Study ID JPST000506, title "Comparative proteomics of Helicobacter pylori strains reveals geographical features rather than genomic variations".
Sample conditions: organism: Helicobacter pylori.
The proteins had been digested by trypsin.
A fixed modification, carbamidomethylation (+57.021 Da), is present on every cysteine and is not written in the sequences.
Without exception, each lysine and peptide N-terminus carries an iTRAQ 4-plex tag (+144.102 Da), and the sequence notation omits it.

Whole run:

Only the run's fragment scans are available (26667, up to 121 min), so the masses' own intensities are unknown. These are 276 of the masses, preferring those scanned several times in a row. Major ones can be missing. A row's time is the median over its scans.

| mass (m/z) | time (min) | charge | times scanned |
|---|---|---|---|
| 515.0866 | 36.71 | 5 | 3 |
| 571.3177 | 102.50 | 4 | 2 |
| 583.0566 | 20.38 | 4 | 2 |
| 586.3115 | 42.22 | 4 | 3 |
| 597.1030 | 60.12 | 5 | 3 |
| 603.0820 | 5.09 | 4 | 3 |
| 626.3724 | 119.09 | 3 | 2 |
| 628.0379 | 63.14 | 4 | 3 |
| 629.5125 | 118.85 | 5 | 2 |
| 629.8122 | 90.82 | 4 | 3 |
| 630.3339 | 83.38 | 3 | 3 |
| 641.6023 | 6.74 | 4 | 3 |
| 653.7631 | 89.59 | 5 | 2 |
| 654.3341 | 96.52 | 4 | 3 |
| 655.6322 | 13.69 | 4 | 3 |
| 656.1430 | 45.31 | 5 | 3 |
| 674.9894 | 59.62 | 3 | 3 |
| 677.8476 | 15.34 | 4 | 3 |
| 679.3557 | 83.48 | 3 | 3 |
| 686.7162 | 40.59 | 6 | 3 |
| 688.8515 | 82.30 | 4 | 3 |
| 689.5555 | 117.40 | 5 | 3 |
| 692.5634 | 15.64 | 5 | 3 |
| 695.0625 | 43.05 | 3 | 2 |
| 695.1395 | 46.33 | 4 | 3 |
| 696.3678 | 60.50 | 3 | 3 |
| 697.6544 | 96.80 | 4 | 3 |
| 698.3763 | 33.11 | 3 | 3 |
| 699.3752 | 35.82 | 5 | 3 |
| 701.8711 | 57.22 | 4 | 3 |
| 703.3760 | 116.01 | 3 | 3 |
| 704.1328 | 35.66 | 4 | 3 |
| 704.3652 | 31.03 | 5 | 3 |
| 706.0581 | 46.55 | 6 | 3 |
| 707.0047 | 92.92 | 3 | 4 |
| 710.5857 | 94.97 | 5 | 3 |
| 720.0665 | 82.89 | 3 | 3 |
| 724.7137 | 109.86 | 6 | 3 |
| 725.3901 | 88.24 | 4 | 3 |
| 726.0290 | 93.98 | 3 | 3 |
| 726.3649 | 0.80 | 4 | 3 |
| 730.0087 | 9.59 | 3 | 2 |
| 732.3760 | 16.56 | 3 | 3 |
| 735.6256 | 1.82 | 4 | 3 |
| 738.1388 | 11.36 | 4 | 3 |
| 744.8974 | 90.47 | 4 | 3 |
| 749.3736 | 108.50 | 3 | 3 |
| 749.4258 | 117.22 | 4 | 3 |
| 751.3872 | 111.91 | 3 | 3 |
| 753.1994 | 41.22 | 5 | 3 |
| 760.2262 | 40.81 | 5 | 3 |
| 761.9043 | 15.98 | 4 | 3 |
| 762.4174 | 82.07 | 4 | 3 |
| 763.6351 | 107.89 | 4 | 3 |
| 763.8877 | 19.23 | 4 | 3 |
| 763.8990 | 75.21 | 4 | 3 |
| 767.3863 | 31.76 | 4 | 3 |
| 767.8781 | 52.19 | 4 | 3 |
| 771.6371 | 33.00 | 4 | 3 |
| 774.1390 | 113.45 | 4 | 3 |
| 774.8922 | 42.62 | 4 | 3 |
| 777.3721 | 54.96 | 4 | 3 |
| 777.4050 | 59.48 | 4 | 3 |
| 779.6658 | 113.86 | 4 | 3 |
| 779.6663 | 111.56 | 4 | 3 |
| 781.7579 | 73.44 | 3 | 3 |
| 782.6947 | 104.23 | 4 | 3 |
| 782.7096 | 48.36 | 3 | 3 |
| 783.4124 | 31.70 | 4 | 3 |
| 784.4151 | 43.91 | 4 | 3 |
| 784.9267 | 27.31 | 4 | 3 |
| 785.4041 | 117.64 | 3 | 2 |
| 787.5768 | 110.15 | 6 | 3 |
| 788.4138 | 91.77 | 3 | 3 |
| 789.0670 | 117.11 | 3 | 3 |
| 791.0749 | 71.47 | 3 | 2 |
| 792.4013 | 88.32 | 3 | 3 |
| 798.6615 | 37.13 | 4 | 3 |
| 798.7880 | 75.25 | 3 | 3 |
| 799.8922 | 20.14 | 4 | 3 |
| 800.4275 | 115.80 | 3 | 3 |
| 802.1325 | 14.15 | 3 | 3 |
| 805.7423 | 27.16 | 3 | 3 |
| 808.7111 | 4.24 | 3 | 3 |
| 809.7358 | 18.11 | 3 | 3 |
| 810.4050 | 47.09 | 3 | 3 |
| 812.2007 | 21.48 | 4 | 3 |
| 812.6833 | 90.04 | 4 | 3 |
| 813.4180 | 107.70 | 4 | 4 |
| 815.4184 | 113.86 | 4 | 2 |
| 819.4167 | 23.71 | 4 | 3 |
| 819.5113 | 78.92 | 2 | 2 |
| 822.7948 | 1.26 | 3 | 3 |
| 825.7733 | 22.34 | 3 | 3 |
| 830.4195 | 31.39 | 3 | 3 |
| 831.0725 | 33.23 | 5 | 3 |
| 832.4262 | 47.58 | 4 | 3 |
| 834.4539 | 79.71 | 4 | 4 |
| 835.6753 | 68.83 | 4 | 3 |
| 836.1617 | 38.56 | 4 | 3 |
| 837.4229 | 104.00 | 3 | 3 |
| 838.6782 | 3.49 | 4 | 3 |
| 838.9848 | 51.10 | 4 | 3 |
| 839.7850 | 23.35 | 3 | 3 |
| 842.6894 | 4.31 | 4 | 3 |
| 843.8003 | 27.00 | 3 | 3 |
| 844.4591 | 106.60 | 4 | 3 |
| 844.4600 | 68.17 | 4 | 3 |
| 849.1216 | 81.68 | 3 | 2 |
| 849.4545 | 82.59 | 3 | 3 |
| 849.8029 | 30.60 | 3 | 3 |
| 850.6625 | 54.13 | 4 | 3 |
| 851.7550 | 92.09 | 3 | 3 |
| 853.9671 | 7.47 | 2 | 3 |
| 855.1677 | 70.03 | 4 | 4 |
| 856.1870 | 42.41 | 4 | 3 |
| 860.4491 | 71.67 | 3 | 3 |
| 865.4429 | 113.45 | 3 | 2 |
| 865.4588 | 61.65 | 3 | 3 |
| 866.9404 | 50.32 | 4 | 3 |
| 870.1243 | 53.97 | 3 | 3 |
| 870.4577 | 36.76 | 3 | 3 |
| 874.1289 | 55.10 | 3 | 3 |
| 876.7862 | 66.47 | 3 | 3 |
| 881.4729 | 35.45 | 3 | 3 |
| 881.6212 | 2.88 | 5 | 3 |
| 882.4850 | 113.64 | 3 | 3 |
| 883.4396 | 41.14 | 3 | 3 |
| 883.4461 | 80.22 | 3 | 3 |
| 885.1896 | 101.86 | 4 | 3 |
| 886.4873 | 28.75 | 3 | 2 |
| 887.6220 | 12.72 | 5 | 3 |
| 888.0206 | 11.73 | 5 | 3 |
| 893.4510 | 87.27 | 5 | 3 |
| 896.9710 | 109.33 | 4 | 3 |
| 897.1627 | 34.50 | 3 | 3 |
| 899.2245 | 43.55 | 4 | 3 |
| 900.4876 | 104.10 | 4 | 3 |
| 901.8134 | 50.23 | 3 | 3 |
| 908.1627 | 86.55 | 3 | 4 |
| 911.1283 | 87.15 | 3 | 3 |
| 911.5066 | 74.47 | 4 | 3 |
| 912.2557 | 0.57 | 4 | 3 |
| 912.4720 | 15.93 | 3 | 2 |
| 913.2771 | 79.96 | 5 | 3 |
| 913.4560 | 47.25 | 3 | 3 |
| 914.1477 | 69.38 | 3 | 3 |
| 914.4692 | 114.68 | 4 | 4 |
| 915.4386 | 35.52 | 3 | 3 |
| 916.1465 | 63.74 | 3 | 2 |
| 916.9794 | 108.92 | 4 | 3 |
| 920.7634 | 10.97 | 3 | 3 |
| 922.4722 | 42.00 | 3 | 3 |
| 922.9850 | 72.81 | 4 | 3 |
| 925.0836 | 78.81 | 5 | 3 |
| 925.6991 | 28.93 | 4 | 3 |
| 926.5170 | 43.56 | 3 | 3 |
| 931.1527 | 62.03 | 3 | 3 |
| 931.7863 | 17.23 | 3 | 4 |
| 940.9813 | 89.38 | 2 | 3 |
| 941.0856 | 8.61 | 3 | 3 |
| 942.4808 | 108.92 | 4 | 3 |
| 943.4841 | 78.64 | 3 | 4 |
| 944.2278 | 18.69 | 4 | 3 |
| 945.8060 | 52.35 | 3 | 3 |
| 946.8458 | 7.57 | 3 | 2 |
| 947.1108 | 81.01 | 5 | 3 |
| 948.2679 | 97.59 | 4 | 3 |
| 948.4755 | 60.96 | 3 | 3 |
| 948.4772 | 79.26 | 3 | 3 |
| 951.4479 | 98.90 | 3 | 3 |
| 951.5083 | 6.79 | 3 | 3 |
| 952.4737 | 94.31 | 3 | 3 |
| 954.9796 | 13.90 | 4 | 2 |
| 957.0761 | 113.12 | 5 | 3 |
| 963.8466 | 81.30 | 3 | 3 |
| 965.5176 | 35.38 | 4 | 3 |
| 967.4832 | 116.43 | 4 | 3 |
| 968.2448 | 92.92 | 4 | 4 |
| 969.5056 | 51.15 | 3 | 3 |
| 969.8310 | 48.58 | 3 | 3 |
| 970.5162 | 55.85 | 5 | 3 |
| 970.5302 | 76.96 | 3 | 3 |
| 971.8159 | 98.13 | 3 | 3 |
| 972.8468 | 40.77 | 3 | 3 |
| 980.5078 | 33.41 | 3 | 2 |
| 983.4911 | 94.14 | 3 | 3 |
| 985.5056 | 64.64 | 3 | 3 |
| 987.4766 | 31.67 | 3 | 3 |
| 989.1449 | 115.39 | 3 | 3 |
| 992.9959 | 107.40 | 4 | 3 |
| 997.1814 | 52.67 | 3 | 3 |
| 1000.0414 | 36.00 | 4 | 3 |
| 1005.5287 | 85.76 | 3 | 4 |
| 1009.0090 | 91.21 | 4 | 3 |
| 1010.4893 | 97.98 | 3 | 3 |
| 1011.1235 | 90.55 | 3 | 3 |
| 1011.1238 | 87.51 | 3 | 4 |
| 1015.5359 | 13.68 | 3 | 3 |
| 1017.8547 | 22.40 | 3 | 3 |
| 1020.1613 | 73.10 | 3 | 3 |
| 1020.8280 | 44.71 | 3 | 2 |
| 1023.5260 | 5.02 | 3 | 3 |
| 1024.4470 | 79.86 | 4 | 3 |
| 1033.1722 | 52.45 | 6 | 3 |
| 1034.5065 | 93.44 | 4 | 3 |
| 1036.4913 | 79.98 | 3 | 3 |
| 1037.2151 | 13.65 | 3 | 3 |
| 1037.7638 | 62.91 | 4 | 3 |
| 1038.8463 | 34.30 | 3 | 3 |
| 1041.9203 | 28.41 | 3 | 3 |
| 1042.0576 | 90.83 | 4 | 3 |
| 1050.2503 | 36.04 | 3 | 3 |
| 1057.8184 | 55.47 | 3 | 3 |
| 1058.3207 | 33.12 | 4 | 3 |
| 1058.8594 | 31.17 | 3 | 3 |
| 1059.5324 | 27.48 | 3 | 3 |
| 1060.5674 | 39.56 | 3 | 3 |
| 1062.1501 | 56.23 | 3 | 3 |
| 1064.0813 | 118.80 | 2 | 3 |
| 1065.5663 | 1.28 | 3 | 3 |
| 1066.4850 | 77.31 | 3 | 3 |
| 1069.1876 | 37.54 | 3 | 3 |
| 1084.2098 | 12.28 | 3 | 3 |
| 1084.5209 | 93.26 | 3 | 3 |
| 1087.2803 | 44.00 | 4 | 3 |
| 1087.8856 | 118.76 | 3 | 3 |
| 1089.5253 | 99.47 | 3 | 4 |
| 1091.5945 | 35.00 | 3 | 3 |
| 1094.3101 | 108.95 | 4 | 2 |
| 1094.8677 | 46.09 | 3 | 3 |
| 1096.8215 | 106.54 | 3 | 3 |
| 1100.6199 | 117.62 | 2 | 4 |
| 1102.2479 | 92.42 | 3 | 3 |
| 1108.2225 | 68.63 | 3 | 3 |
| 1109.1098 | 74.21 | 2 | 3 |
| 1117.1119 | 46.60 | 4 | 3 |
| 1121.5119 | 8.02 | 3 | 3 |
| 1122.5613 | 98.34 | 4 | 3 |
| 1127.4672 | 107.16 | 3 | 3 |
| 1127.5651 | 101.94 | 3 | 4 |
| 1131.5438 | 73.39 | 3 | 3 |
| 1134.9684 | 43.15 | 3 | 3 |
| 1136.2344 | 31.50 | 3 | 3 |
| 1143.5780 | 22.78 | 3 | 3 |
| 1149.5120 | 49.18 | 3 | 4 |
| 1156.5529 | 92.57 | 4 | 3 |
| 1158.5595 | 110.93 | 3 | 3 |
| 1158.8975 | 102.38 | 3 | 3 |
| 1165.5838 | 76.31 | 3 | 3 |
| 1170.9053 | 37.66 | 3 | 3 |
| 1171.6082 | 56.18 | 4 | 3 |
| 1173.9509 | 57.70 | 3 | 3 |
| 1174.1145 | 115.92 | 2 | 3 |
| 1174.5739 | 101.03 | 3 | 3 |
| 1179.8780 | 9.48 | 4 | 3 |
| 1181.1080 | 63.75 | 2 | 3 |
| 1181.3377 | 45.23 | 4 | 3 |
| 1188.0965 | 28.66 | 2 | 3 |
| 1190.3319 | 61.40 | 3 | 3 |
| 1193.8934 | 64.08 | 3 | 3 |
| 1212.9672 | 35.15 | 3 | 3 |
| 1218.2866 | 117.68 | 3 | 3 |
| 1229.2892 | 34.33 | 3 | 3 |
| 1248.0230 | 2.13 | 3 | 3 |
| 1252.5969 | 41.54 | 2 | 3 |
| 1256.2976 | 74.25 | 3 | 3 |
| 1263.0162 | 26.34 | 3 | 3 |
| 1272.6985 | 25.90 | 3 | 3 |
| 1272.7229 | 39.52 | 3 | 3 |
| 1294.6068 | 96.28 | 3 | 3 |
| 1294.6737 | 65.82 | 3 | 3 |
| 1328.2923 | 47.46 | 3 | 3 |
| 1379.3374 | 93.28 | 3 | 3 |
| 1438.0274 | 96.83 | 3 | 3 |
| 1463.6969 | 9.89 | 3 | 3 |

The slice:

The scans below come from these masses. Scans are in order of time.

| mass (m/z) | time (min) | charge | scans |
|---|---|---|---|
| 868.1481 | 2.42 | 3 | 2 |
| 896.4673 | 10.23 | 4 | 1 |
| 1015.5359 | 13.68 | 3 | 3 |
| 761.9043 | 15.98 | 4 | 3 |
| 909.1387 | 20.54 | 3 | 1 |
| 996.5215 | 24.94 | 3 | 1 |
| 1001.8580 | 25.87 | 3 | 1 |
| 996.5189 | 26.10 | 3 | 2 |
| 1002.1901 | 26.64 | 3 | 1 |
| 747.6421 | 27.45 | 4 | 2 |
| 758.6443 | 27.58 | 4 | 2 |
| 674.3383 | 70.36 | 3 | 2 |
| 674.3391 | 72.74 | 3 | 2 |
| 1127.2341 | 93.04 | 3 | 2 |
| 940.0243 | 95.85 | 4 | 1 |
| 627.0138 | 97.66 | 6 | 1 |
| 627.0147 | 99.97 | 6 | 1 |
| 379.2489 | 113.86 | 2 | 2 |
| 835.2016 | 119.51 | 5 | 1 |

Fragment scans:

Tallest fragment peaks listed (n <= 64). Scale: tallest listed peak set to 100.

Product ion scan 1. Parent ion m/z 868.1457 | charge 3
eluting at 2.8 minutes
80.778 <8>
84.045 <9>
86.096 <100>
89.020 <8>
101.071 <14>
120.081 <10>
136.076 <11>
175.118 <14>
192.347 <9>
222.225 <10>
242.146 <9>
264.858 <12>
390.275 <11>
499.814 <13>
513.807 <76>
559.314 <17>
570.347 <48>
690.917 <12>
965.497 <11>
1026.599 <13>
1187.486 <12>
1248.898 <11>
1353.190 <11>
Interpreted peaks: {"84.045": "immonium E-H2O", "86.096": "immonium L/I", "101.071": "immonium Q", "136.076": "immonium Y", "175.118": "y1", "242.146": "internal-LQ", "513.807": "b7 2+", "559.314": "y5", "570.347": "b8 2+", "690.917": "b10 2+", "965.497": "y9", "1026.599": "b7"}
Possible sequences:
1. LLREELQLLQEQGSYVGEVVR | 0.90

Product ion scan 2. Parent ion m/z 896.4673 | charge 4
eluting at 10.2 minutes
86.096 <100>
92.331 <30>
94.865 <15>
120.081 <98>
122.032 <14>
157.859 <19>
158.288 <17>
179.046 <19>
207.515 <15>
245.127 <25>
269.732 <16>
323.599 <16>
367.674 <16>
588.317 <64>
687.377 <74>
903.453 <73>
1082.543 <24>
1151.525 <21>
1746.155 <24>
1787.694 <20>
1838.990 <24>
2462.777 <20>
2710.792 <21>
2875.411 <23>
Interpreted peaks: {"86.096": "immonium L/I", "120.081": "immonium F", "245.127": "y2-NH3", "588.317": "b5", "687.377": "b6", "903.453": "b8"}
Possible sequences:
1. ATEAAVSEEFGLAPFLPDQIHFVHSQELLSR | 0.60
2. anything else | 0.40

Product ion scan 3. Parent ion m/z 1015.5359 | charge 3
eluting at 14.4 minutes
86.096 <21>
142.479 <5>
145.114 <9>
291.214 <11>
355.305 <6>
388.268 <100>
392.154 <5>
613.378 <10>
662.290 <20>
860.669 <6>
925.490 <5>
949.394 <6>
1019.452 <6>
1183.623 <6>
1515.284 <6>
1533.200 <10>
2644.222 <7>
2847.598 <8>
Interpreted peaks: {"86.096": "immonium L/I", "291.214": "y1", "388.268": "y2", "613.378": "y9 2+", "662.290": "b4", "949.394": "b7", "1183.623": "y20-NH3 2+"}
Possible sequences:
1. ICEDSAEILDSDVLDRPLNIMIPK | 0.60
2. anything else | 0.40

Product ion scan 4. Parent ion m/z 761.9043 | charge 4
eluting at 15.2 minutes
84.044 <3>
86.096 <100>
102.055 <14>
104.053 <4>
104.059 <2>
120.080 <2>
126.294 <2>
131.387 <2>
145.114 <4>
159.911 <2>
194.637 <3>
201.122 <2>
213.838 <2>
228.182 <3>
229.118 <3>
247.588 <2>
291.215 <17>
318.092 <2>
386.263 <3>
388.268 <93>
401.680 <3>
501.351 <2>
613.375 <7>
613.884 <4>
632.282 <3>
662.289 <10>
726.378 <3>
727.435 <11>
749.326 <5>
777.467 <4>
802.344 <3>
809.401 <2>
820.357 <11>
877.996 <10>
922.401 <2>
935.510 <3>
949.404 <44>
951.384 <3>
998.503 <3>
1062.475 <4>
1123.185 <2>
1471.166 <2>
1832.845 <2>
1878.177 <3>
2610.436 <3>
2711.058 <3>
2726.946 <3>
Interpreted peaks: {"84.044": "immonium E-H2O", "86.096": "immonium L/I", "102.055": "immonium E", "104.053": "immonium M", "194.637": "y2 2+", "201.122": "internal-LD-CO", "229.118": "internal-LD", "291.215": "y1", "318.092": "internal-DSD", "388.268": "y2", "501.351": "y3", "613.375": "y9 2+", "662.289": "b4", "727.435": "y11 2+", "749.326": "b5", "802.344": "b6-H2O", "820.357": "b6", "877.996": "y14 2+", "935.510": "y15 2+", "949.404": "b7", "1062.475": "b8"}
Possible sequences:
1. ICEDSAEILDSDVLDRPLNIMIPK | 0.99

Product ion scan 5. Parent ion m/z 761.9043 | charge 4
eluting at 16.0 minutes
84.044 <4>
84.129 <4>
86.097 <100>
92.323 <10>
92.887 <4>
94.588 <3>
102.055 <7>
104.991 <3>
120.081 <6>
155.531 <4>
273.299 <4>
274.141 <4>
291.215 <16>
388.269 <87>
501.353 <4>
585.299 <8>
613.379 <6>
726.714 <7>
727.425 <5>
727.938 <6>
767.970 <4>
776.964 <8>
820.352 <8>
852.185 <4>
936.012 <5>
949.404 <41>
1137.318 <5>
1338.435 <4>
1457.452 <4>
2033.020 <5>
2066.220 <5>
The same precursor as scan 4. Recurring here: that scan's b6, b7, y1, y2, y3, y9 2+ and y11 2+.
Interpreted peaks: {"84.044": "immonium E-H2O", "86.097": "immonium L/I", "102.055": "immonium E", "291.215": "y1", "388.269": "y2", "501.353": "y3", "613.379": "y9 2+", "727.425": "y11 2+", "767.970": "y12-H2O 2+", "776.964": "y12 2+", "820.352": "b6", "949.404": "b7"}
Possible sequences:
1. ICEDSAEILDSDVLDRPLNIMIPK | 0.90

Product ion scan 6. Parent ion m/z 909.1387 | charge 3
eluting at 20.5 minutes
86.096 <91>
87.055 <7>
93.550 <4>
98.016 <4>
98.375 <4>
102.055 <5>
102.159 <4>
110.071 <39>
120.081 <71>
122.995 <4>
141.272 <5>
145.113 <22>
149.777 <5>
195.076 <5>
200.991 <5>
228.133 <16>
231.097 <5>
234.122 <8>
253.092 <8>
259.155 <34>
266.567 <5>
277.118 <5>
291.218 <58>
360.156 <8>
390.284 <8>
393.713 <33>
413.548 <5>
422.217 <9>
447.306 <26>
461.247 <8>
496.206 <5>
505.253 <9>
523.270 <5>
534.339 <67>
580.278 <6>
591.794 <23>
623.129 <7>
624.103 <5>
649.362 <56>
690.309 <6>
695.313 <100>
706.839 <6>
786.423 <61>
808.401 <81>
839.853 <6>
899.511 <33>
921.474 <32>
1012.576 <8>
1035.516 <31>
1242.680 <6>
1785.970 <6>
Interpreted peaks: {"86.096": "immonium L/I", "87.055": "immonium N", "102.055": "immonium E", "110.071": "immonium H", "120.081": "immonium F", "228.133": "internal-LN", "231.097": "internal-ET", "253.092": "internal-HD", "259.155": "b1", "277.118": "internal-FE", "291.218": "y1", "390.284": "y2", "393.713": "y6 2+", "422.217": "b2", "447.306": "y3", "505.253": "b3-H2O", "523.270": "b3", "534.339": "y4", "580.278": "b4", "649.362": "y5", "695.313": "b5", "786.423": "y6", "808.401": "b6", "899.511": "y7", "921.474": "b7", "1012.576": "y8", "1035.516": "b8", "1242.680": "y10"}
Possible sequences:
1. NYTGDILNFETATELLHDSGVK | 0.99

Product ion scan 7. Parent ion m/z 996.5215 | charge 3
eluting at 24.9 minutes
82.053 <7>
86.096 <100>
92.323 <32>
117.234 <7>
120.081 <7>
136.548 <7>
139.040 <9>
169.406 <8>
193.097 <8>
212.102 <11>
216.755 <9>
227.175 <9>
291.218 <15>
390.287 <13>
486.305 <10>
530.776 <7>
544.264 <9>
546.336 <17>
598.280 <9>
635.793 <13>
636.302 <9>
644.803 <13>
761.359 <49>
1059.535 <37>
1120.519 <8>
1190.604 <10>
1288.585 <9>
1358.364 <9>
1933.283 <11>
Interpreted peaks: {"86.096": "immonium L/I", "227.175": "internal-LL", "291.218": "y1", "390.287": "y2", "486.305": "b3", "761.359": "b5", "1059.535": "y8", "1190.604": "y9", "1288.585": "b11"}
Possible sequences:
1. DLLCDPQTSGGLLLAVMPEAENEVK | 0.90

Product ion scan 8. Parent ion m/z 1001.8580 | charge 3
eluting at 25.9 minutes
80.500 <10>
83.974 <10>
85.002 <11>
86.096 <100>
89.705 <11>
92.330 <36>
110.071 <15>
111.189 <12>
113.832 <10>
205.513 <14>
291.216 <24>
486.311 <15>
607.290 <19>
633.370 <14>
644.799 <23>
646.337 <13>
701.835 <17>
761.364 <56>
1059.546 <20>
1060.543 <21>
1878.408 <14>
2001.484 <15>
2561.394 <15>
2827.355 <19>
Relative to scan 7, this peptide measures about 16.01 Da heavier. Recurring here: scan 7's b3, b5, y1 and y8.
Interpreted peaks: {"86.096": "immonium L/I", "291.216": "y1", "486.311": "b3", "633.370": "y4", "646.337": "b4", "761.364": "b5", "1059.546": "y8", "1060.543": "y8 iso1"}
Possible sequences:
1. DLLCDPQTSGGLLLAVM[Oxidation]PEAENEVK | 0.90

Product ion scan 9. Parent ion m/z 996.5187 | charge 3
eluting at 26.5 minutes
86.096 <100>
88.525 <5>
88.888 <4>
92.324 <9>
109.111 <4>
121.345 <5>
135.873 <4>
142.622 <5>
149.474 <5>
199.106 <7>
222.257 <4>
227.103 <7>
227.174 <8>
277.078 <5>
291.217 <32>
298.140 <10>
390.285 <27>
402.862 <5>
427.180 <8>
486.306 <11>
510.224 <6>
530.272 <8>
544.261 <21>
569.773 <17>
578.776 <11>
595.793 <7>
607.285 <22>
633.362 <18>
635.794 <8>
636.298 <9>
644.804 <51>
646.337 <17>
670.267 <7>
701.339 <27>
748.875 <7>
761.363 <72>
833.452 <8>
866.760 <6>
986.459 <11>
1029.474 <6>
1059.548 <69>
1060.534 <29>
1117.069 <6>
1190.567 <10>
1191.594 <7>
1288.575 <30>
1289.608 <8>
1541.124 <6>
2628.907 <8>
The same precursor as scan 7, but 2 min later. Shared peaks include scan 7's b3, b5, b11, y1, y2 and y8.
Interpreted peaks: {"86.096": "immonium L/I", "199.106": "internal-PE-CO", "227.103": "internal-PE", "227.174": "internal-LL", "291.217": "y1", "298.140": "internal-PEA", "390.285": "y2", "427.180": "internal-PEAE", "486.306": "b3", "530.272": "y8 2+", "595.793": "y9 2+", "633.362": "y4", "646.337": "b4", "670.267": "internal-PEAENE", "761.363": "b5", "833.452": "y6", "986.459": "b7", "1059.548": "y8", "1190.567": "y9", "1288.575": "b11"}
Possible sequences:
1. DLLCDPQTSGGLLLAVMPEAENEVK | 0.90

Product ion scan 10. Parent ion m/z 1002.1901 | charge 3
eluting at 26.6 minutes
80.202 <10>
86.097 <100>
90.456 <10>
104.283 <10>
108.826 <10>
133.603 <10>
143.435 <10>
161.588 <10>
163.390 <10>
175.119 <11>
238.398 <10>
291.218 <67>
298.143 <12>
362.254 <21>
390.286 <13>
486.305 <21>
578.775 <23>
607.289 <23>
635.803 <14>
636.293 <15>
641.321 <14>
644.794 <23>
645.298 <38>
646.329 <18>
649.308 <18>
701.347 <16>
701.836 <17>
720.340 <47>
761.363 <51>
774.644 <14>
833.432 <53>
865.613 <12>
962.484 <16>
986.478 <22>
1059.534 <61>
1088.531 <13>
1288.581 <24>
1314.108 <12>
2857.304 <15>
Interpreted peaks: {"86.097": "immonium L/I", "291.218": "y1", "390.286": "y2", "486.305": "b3", "646.329": "b4", "761.363": "b5", "833.432": "y6", "962.484": "y7", "986.478": "b7", "1059.534": "y8", "1288.581": "b11"}
Possible sequences:
1. DLLCDPQTSGGLLLAVM[Oxidation]PEAENEVK selected as M+1 | 0.90

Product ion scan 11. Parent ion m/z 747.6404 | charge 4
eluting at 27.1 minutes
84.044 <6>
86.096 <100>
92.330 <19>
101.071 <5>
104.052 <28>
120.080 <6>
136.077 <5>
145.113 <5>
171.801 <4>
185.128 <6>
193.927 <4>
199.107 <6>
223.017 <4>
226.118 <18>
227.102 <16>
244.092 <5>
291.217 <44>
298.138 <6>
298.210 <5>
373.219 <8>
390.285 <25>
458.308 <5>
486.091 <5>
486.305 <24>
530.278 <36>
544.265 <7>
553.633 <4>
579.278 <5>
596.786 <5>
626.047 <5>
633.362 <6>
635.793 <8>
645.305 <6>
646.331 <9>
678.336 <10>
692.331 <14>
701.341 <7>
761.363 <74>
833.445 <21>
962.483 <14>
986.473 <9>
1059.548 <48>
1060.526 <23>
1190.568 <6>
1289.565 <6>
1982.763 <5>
Same neutral mass as scan 9, at another charge. Recurring here: scan 9's b7, y1, y2, y4, y6, y8, y8 2+ and y9.
Interpreted peaks: {"84.044": "immonium E-H2O", "86.096": "immonium L/I", "101.071": "immonium Q", "104.052": "immonium M", "185.128": "internal-LA", "199.107": "internal-PE-CO", "226.118": "internal-PQ", "227.102": "internal-PE", "244.092": "internal-EN", "291.217": "y1", "298.138": "internal-PEA", "298.210": "internal-LLA", "373.219": "b2", "390.285": "y2", "458.308": "a3", "486.305": "b3", "530.278": "y8 2+", "633.362": "y4", "646.331": "b4", "761.363": "b5", "833.445": "y6", "962.483": "y7", "986.473": "b7", "1059.548": "y8", "1190.568": "y9"}
Possible sequences:
1. DLLCDPQTSGGLLLAVMPEAENEVK | 0.99

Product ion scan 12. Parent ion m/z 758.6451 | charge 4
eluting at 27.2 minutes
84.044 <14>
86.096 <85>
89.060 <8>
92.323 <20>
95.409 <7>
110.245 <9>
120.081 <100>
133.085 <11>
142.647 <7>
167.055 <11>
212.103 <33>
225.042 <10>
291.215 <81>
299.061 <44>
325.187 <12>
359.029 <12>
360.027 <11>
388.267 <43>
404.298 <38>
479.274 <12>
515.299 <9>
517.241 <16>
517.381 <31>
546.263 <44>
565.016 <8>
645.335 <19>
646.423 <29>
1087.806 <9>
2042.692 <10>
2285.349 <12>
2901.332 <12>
Interpreted peaks: {"84.044": "immonium E-H2O", "86.096": "immonium L/I", "120.081": "immonium F", "212.103": "internal-PN", "291.215": "y1", "325.187": "internal-PNI", "404.298": "y2", "517.381": "y3", "546.263": "b4", "645.335": "b5", "646.423": "y4"}
Possible sequences:
1. DATNVGDEGGFAPNILENNEALELLK | 0.60
2. anything else | 0.40

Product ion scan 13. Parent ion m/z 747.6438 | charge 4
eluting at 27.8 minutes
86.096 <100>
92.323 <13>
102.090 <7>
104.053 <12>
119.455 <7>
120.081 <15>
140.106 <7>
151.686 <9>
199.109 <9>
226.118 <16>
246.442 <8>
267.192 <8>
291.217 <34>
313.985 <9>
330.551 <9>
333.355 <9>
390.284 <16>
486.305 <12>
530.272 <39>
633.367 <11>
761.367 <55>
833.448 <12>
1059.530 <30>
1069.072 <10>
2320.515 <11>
Same neutral mass as scan 7, at another charge, but 3 min later. Recurring here: that scan's b3, b5, y1, y2 and y8.
Interpreted peaks: {"86.096": "immonium L/I", "104.053": "immonium M", "226.118": "internal-PQ", "291.217": "y1", "390.284": "y2", "486.305": "b3", "530.272": "y8 2+", "633.367": "y4", "761.367": "b5", "833.448": "y6", "1059.530": "y8"}
Possible sequences:
1. DLLCDPQTSGGLLLAVMPEAENEVK | 0.90

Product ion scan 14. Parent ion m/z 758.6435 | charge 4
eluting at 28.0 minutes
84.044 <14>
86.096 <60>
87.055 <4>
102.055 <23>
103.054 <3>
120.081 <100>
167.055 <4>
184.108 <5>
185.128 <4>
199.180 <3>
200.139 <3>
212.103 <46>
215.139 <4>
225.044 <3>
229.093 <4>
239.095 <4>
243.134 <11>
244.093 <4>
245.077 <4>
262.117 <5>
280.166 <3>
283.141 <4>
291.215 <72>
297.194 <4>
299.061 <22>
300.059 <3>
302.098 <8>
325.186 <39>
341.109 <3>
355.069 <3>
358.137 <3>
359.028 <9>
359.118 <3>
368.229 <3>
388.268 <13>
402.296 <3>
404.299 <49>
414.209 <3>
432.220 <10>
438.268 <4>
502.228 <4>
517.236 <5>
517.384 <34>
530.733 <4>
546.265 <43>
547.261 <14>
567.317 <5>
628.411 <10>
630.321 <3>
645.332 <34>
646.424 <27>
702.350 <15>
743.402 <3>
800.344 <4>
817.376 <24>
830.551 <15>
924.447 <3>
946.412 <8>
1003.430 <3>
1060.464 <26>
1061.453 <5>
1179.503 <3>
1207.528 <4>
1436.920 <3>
Interpreted peaks: {"84.044": "immonium E-H2O", "86.096": "immonium L/I", "87.055": "immonium N", "102.055": "immonium E", "120.081": "immonium F", "184.108": "internal-PN-CO", "185.128": "internal-AL", "212.103": "internal-PN", "215.139": "internal-LE-CO", "229.093": "internal-NN", "243.134": "internal-LE", "244.093": "internal-EN", "245.077": "internal-DE", "262.117": "internal-GGF", "283.141": "internal-APN", "291.215": "y1", "302.098": "internal-GDE", "325.186": "internal-PNI", "358.137": "internal-ENN", "359.118": "internal-GDEG", "404.299": "y2", "414.209": "b3-H2O", "432.220": "b3", "438.268": "internal-PNIL", "517.384": "y3", "546.265": "b4", "567.317": "internal-PNILE", "628.411": "y4-H2O", "645.332": "b5", "646.424": "y4", "702.350": "b6", "800.344": "b7-NH3", "817.376": "b7", "830.551": "y6", "946.412": "b8", "1003.430": "b9", "1060.464": "b10", "1207.528": "b11"}
Possible sequences:
1. DATNVGDEGGFAPNILENNEALELLK | 0.99

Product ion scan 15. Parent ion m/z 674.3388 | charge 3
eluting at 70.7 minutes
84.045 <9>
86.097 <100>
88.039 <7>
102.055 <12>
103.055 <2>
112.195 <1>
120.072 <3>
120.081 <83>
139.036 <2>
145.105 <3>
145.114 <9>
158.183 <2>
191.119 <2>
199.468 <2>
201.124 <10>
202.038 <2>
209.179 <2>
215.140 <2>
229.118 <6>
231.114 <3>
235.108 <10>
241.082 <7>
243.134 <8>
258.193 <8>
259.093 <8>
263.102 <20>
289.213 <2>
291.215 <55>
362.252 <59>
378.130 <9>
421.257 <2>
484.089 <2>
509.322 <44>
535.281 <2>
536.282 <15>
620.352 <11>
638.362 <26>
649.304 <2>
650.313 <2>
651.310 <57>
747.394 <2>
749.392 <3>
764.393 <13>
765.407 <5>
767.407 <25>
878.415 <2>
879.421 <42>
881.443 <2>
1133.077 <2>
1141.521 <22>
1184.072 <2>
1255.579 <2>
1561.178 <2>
Interpreted peaks: {"84.045": "immonium E-H2O", "86.097": "immonium L/I", "88.039": "immonium D", "102.055": "immonium E", "120.081": "immonium F", "201.124": "internal-DI-CO", "215.140": "internal-IE-CO", "229.118": "internal-DI", "235.108": "internal-DF-CO", "241.082": "internal-EE-H2O", "243.134": "internal-IE", "258.193": "b1", "259.093": "internal-EE", "263.102": "internal-DF", "291.215": "y1", "362.252": "y2", "378.130": "internal-DFD", "421.257": "b2", "509.322": "y3", "536.282": "b3", "620.352": "y4-H2O", "638.362": "y4", "651.310": "b4", "749.392": "y5-H2O", "764.393": "b5", "767.407": "y5", "879.421": "b6", "1141.521": "b8"}
Possible sequences:
1. LYDDIDFDIEEFAK | 0.99

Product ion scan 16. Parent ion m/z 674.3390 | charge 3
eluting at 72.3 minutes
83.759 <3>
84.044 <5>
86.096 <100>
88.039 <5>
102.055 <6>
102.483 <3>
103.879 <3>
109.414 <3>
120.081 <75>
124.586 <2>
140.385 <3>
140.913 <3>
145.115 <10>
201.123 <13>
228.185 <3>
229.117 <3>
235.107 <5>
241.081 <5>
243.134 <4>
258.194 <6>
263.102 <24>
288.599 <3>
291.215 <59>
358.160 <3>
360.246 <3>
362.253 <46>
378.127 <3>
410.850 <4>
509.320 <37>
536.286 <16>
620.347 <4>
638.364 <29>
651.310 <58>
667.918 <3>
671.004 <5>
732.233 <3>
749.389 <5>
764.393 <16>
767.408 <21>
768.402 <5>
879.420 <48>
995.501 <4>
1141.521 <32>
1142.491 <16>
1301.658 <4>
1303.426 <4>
Same precursor as scan 15, but 2 min later. The peaks in common include that scan's b5, b6, b8, y1, y2, y3, y4 and y5.
Interpreted peaks: {"84.044": "immonium E-H2O", "86.096": "immonium L/I", "88.039": "immonium D", "102.055": "immonium E", "120.081": "immonium F", "201.123": "internal-DI-CO", "229.117": "internal-DI", "235.107": "internal-DF-CO", "243.134": "internal-IE", "258.194": "b1", "263.102": "internal-DF", "291.215": "y1", "358.160": "internal-DIE", "362.253": "y2", "378.127": "internal-DFD", "509.320": "y3", "536.286": "b3", "620.347": "y4-H2O", "638.364": "y4", "651.310": "b4", "749.389": "y5-H2O", "764.393": "b5", "767.408": "y5", "879.420": "b6", "1141.521": "b8"}
Possible sequences:
1. LYDDIDFDIEEFAK | 0.99

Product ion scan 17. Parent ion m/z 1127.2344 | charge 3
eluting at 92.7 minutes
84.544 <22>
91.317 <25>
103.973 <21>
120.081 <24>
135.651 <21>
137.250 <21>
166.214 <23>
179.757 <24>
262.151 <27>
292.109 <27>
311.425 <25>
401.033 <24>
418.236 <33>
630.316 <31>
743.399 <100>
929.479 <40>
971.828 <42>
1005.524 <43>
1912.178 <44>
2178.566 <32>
Interpreted peaks: {"120.081": "immonium F", "262.151": "y2", "418.236": "y4", "630.316": "b5", "743.399": "b6", "929.479": "b7", "1005.524": "y11"}
Possible sequences:
1. TTGPEIWEDTDGQVDVFIAGVGTGGTLTGVSR | 0.60
2. anything else | 0.40

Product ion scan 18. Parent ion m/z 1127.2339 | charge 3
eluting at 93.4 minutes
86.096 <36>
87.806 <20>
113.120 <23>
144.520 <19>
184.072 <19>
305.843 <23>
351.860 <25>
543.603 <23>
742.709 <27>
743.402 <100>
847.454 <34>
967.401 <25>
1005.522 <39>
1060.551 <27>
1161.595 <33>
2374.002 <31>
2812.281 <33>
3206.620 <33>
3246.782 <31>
Interpreted peaks: {"86.096": "immonium L/I", "743.402": "b6", "847.454": "y9", "1005.522": "y11", "1161.595": "y24 2+"}
Possible sequences:
1. TTGPEIWEDTDGQVDVFIAGVGTGGTLTGVSR | 0.60
2. anything else | 0.40

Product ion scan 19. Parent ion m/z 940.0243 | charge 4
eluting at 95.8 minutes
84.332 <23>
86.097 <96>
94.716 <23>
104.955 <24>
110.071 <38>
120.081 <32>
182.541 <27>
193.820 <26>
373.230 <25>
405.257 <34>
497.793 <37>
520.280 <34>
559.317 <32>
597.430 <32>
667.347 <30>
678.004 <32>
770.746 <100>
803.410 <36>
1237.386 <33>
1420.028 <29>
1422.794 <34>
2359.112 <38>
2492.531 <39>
Interpreted peaks: {"86.097": "immonium L/I", "110.071": "immonium H", "120.081": "immonium F", "405.257": "y2", "497.793": "b6 2+", "520.280": "y3", "559.317": "b4", "667.347": "y4", "770.746": "b17 3+"}
Possible sequences:
1. SIVDYKPNLDLLEQQHQLIQEALIFDNK | 0.60
2. anything else | 0.40

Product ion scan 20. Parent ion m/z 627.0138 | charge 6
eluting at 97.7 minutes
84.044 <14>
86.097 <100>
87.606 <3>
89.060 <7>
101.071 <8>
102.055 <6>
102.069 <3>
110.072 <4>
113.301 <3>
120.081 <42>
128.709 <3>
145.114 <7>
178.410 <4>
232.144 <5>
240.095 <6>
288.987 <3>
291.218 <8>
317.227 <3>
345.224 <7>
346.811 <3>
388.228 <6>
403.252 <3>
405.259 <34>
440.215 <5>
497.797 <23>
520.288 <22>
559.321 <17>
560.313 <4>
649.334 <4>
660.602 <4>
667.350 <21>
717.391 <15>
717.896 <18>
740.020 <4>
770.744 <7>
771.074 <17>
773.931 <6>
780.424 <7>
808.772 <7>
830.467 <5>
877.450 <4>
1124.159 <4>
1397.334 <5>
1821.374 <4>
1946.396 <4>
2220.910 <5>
Interpreted peaks: {"84.044": "immonium E-H2O", "86.097": "immonium L/I", "101.071": "immonium Q", "102.055": "immonium E", "110.072": "immonium H", "120.081": "immonium F", "232.144": "b1", "291.218": "y1", "317.227": "a2", "345.224": "b2", "388.228": "y2-NH3", "405.259": "y2", "440.215": "internal-PNLD", "497.797": "b6 2+", "520.288": "y3", "559.321": "b4", "649.334": "y4-H2O", "667.350": "y4", "717.391": "b10 2+", "717.896": "b10 2+ iso1", "770.744": "b17 3+", "771.074": "b17 3+ iso1", "773.931": "b11 2+", "780.424": "y5", "830.467": "b12 2+"}
Possible sequences:
1. SIVDYKPNLDLLEQQHQLIQEALIFDNK | 0.90

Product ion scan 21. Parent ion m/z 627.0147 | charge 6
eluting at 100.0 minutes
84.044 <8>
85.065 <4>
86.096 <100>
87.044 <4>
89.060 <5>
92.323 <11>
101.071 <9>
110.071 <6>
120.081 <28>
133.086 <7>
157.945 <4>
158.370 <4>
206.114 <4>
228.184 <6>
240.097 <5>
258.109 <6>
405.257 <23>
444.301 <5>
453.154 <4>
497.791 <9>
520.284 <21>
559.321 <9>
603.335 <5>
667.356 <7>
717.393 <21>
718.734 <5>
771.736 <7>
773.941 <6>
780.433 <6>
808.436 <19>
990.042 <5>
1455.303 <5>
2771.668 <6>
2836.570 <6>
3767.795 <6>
Same precursor as scan 20, but 2 min later. The peaks in common include that scan's b4, b6 2+, b10 2+, b11 2+, y2, y3, y4 and y5.
Interpreted peaks: {"84.044": "immonium E-H2O", "86.096": "immonium L/I", "101.071": "immonium Q", "110.071": "immonium H", "120.081": "immonium F", "240.097": "internal-EQ-H2O", "258.109": "internal-EQ", "405.257": "y2", "444.301": "b3", "497.791": "b6 2+", "520.284": "y3", "559.321": "b4", "603.335": "b8 2+", "667.356": "y4", "717.393": "b10 2+", "773.941": "b11 2+", "780.433": "y5", "808.436": "b18 3+"}
Possible sequences:
1. SIVDYKPNLDLLEQQHQLIQEALIFDNK | 0.90

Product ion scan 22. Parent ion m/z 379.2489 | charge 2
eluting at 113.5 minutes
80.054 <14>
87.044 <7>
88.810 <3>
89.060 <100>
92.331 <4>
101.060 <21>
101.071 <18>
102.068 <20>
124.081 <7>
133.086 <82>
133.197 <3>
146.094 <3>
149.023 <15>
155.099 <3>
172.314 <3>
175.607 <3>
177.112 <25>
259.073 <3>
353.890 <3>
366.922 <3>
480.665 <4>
Interpreted peaks: nothing assigned
Possible sequences: no peptide assigned

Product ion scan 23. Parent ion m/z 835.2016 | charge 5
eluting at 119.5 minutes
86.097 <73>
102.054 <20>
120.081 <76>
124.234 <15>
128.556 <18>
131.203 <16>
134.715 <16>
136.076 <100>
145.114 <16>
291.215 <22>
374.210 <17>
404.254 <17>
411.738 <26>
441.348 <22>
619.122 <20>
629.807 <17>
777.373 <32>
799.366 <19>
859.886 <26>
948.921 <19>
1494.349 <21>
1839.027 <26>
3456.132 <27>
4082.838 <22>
Interpreted peaks: {"86.097": "immonium L/I", "102.054": "immonium E", "120.081": "immonium F", "136.076": "immonium Y", "291.215": "y1", "411.738": "b6 2+", "629.807": "y9 2+", "777.373": "b13 2+", "859.886": "y12-NH3 2+"}
Possible sequences:
1. INELAHAAMTNQDYPTFNFLQWYVSEQHEEEK selected as M+1 | 0.45
2. INELAHAAMTNQDYPTFN[Deamidated]FLQWYVSEQHEEEK | 0.10
3. anything else | 0.45
A deamidated peptide is hard to tell from a heavier isotope of the unmodified one.

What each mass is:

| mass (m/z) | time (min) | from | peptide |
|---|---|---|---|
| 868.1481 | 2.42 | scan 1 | LLREELQLLQEQGSYVGEVVR |
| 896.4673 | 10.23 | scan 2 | ATEAAVSEEFGLAPFLPDQIHFVHSQELLSR (uncertain) |
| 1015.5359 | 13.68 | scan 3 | ICEDSAEILDSDVLDRPLNIMIPK (uncertain) |
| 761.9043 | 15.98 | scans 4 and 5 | ICEDSAEILDSDVLDRPLNIMIPK |
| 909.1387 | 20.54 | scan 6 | NYTGDILNFETATELLHDSGVK |
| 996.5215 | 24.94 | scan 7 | DLLCDPQTSGGLLLAVMPEAENEVK |
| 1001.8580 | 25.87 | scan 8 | DLLCDPQTSGGLLLAVM[Oxidation]PEAENEVK |
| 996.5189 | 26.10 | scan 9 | DLLCDPQTSGGLLLAVMPEAENEVK |
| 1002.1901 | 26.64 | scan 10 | DLLCDPQTSGGLLLAVM[Oxidation]PEAENEVK selected as M+1 |
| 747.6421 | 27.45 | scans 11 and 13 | DLLCDPQTSGGLLLAVMPEAENEVK |
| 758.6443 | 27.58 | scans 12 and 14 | DATNVGDEGGFAPNILENNEALELLK |
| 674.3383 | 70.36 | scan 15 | LYDDIDFDIEEFAK |
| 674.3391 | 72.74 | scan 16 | LYDDIDFDIEEFAK |
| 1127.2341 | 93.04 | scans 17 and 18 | TTGPEIWEDTDGQVDVFIAGVGTGGTLTGVSR (uncertain) |
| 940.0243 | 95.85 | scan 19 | SIVDYKPNLDLLEQQHQLIQEALIFDNK (uncertain) |
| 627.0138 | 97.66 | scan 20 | SIVDYKPNLDLLEQQHQLIQEALIFDNK |
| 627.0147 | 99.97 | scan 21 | SIVDYKPNLDLLEQQHQLIQEALIFDNK |
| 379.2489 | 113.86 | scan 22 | unassigned |
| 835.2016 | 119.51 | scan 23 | INELAHAAMTNQDYPTFNFLQWYVSEQHEEEK selected as M+1 (only a guess) |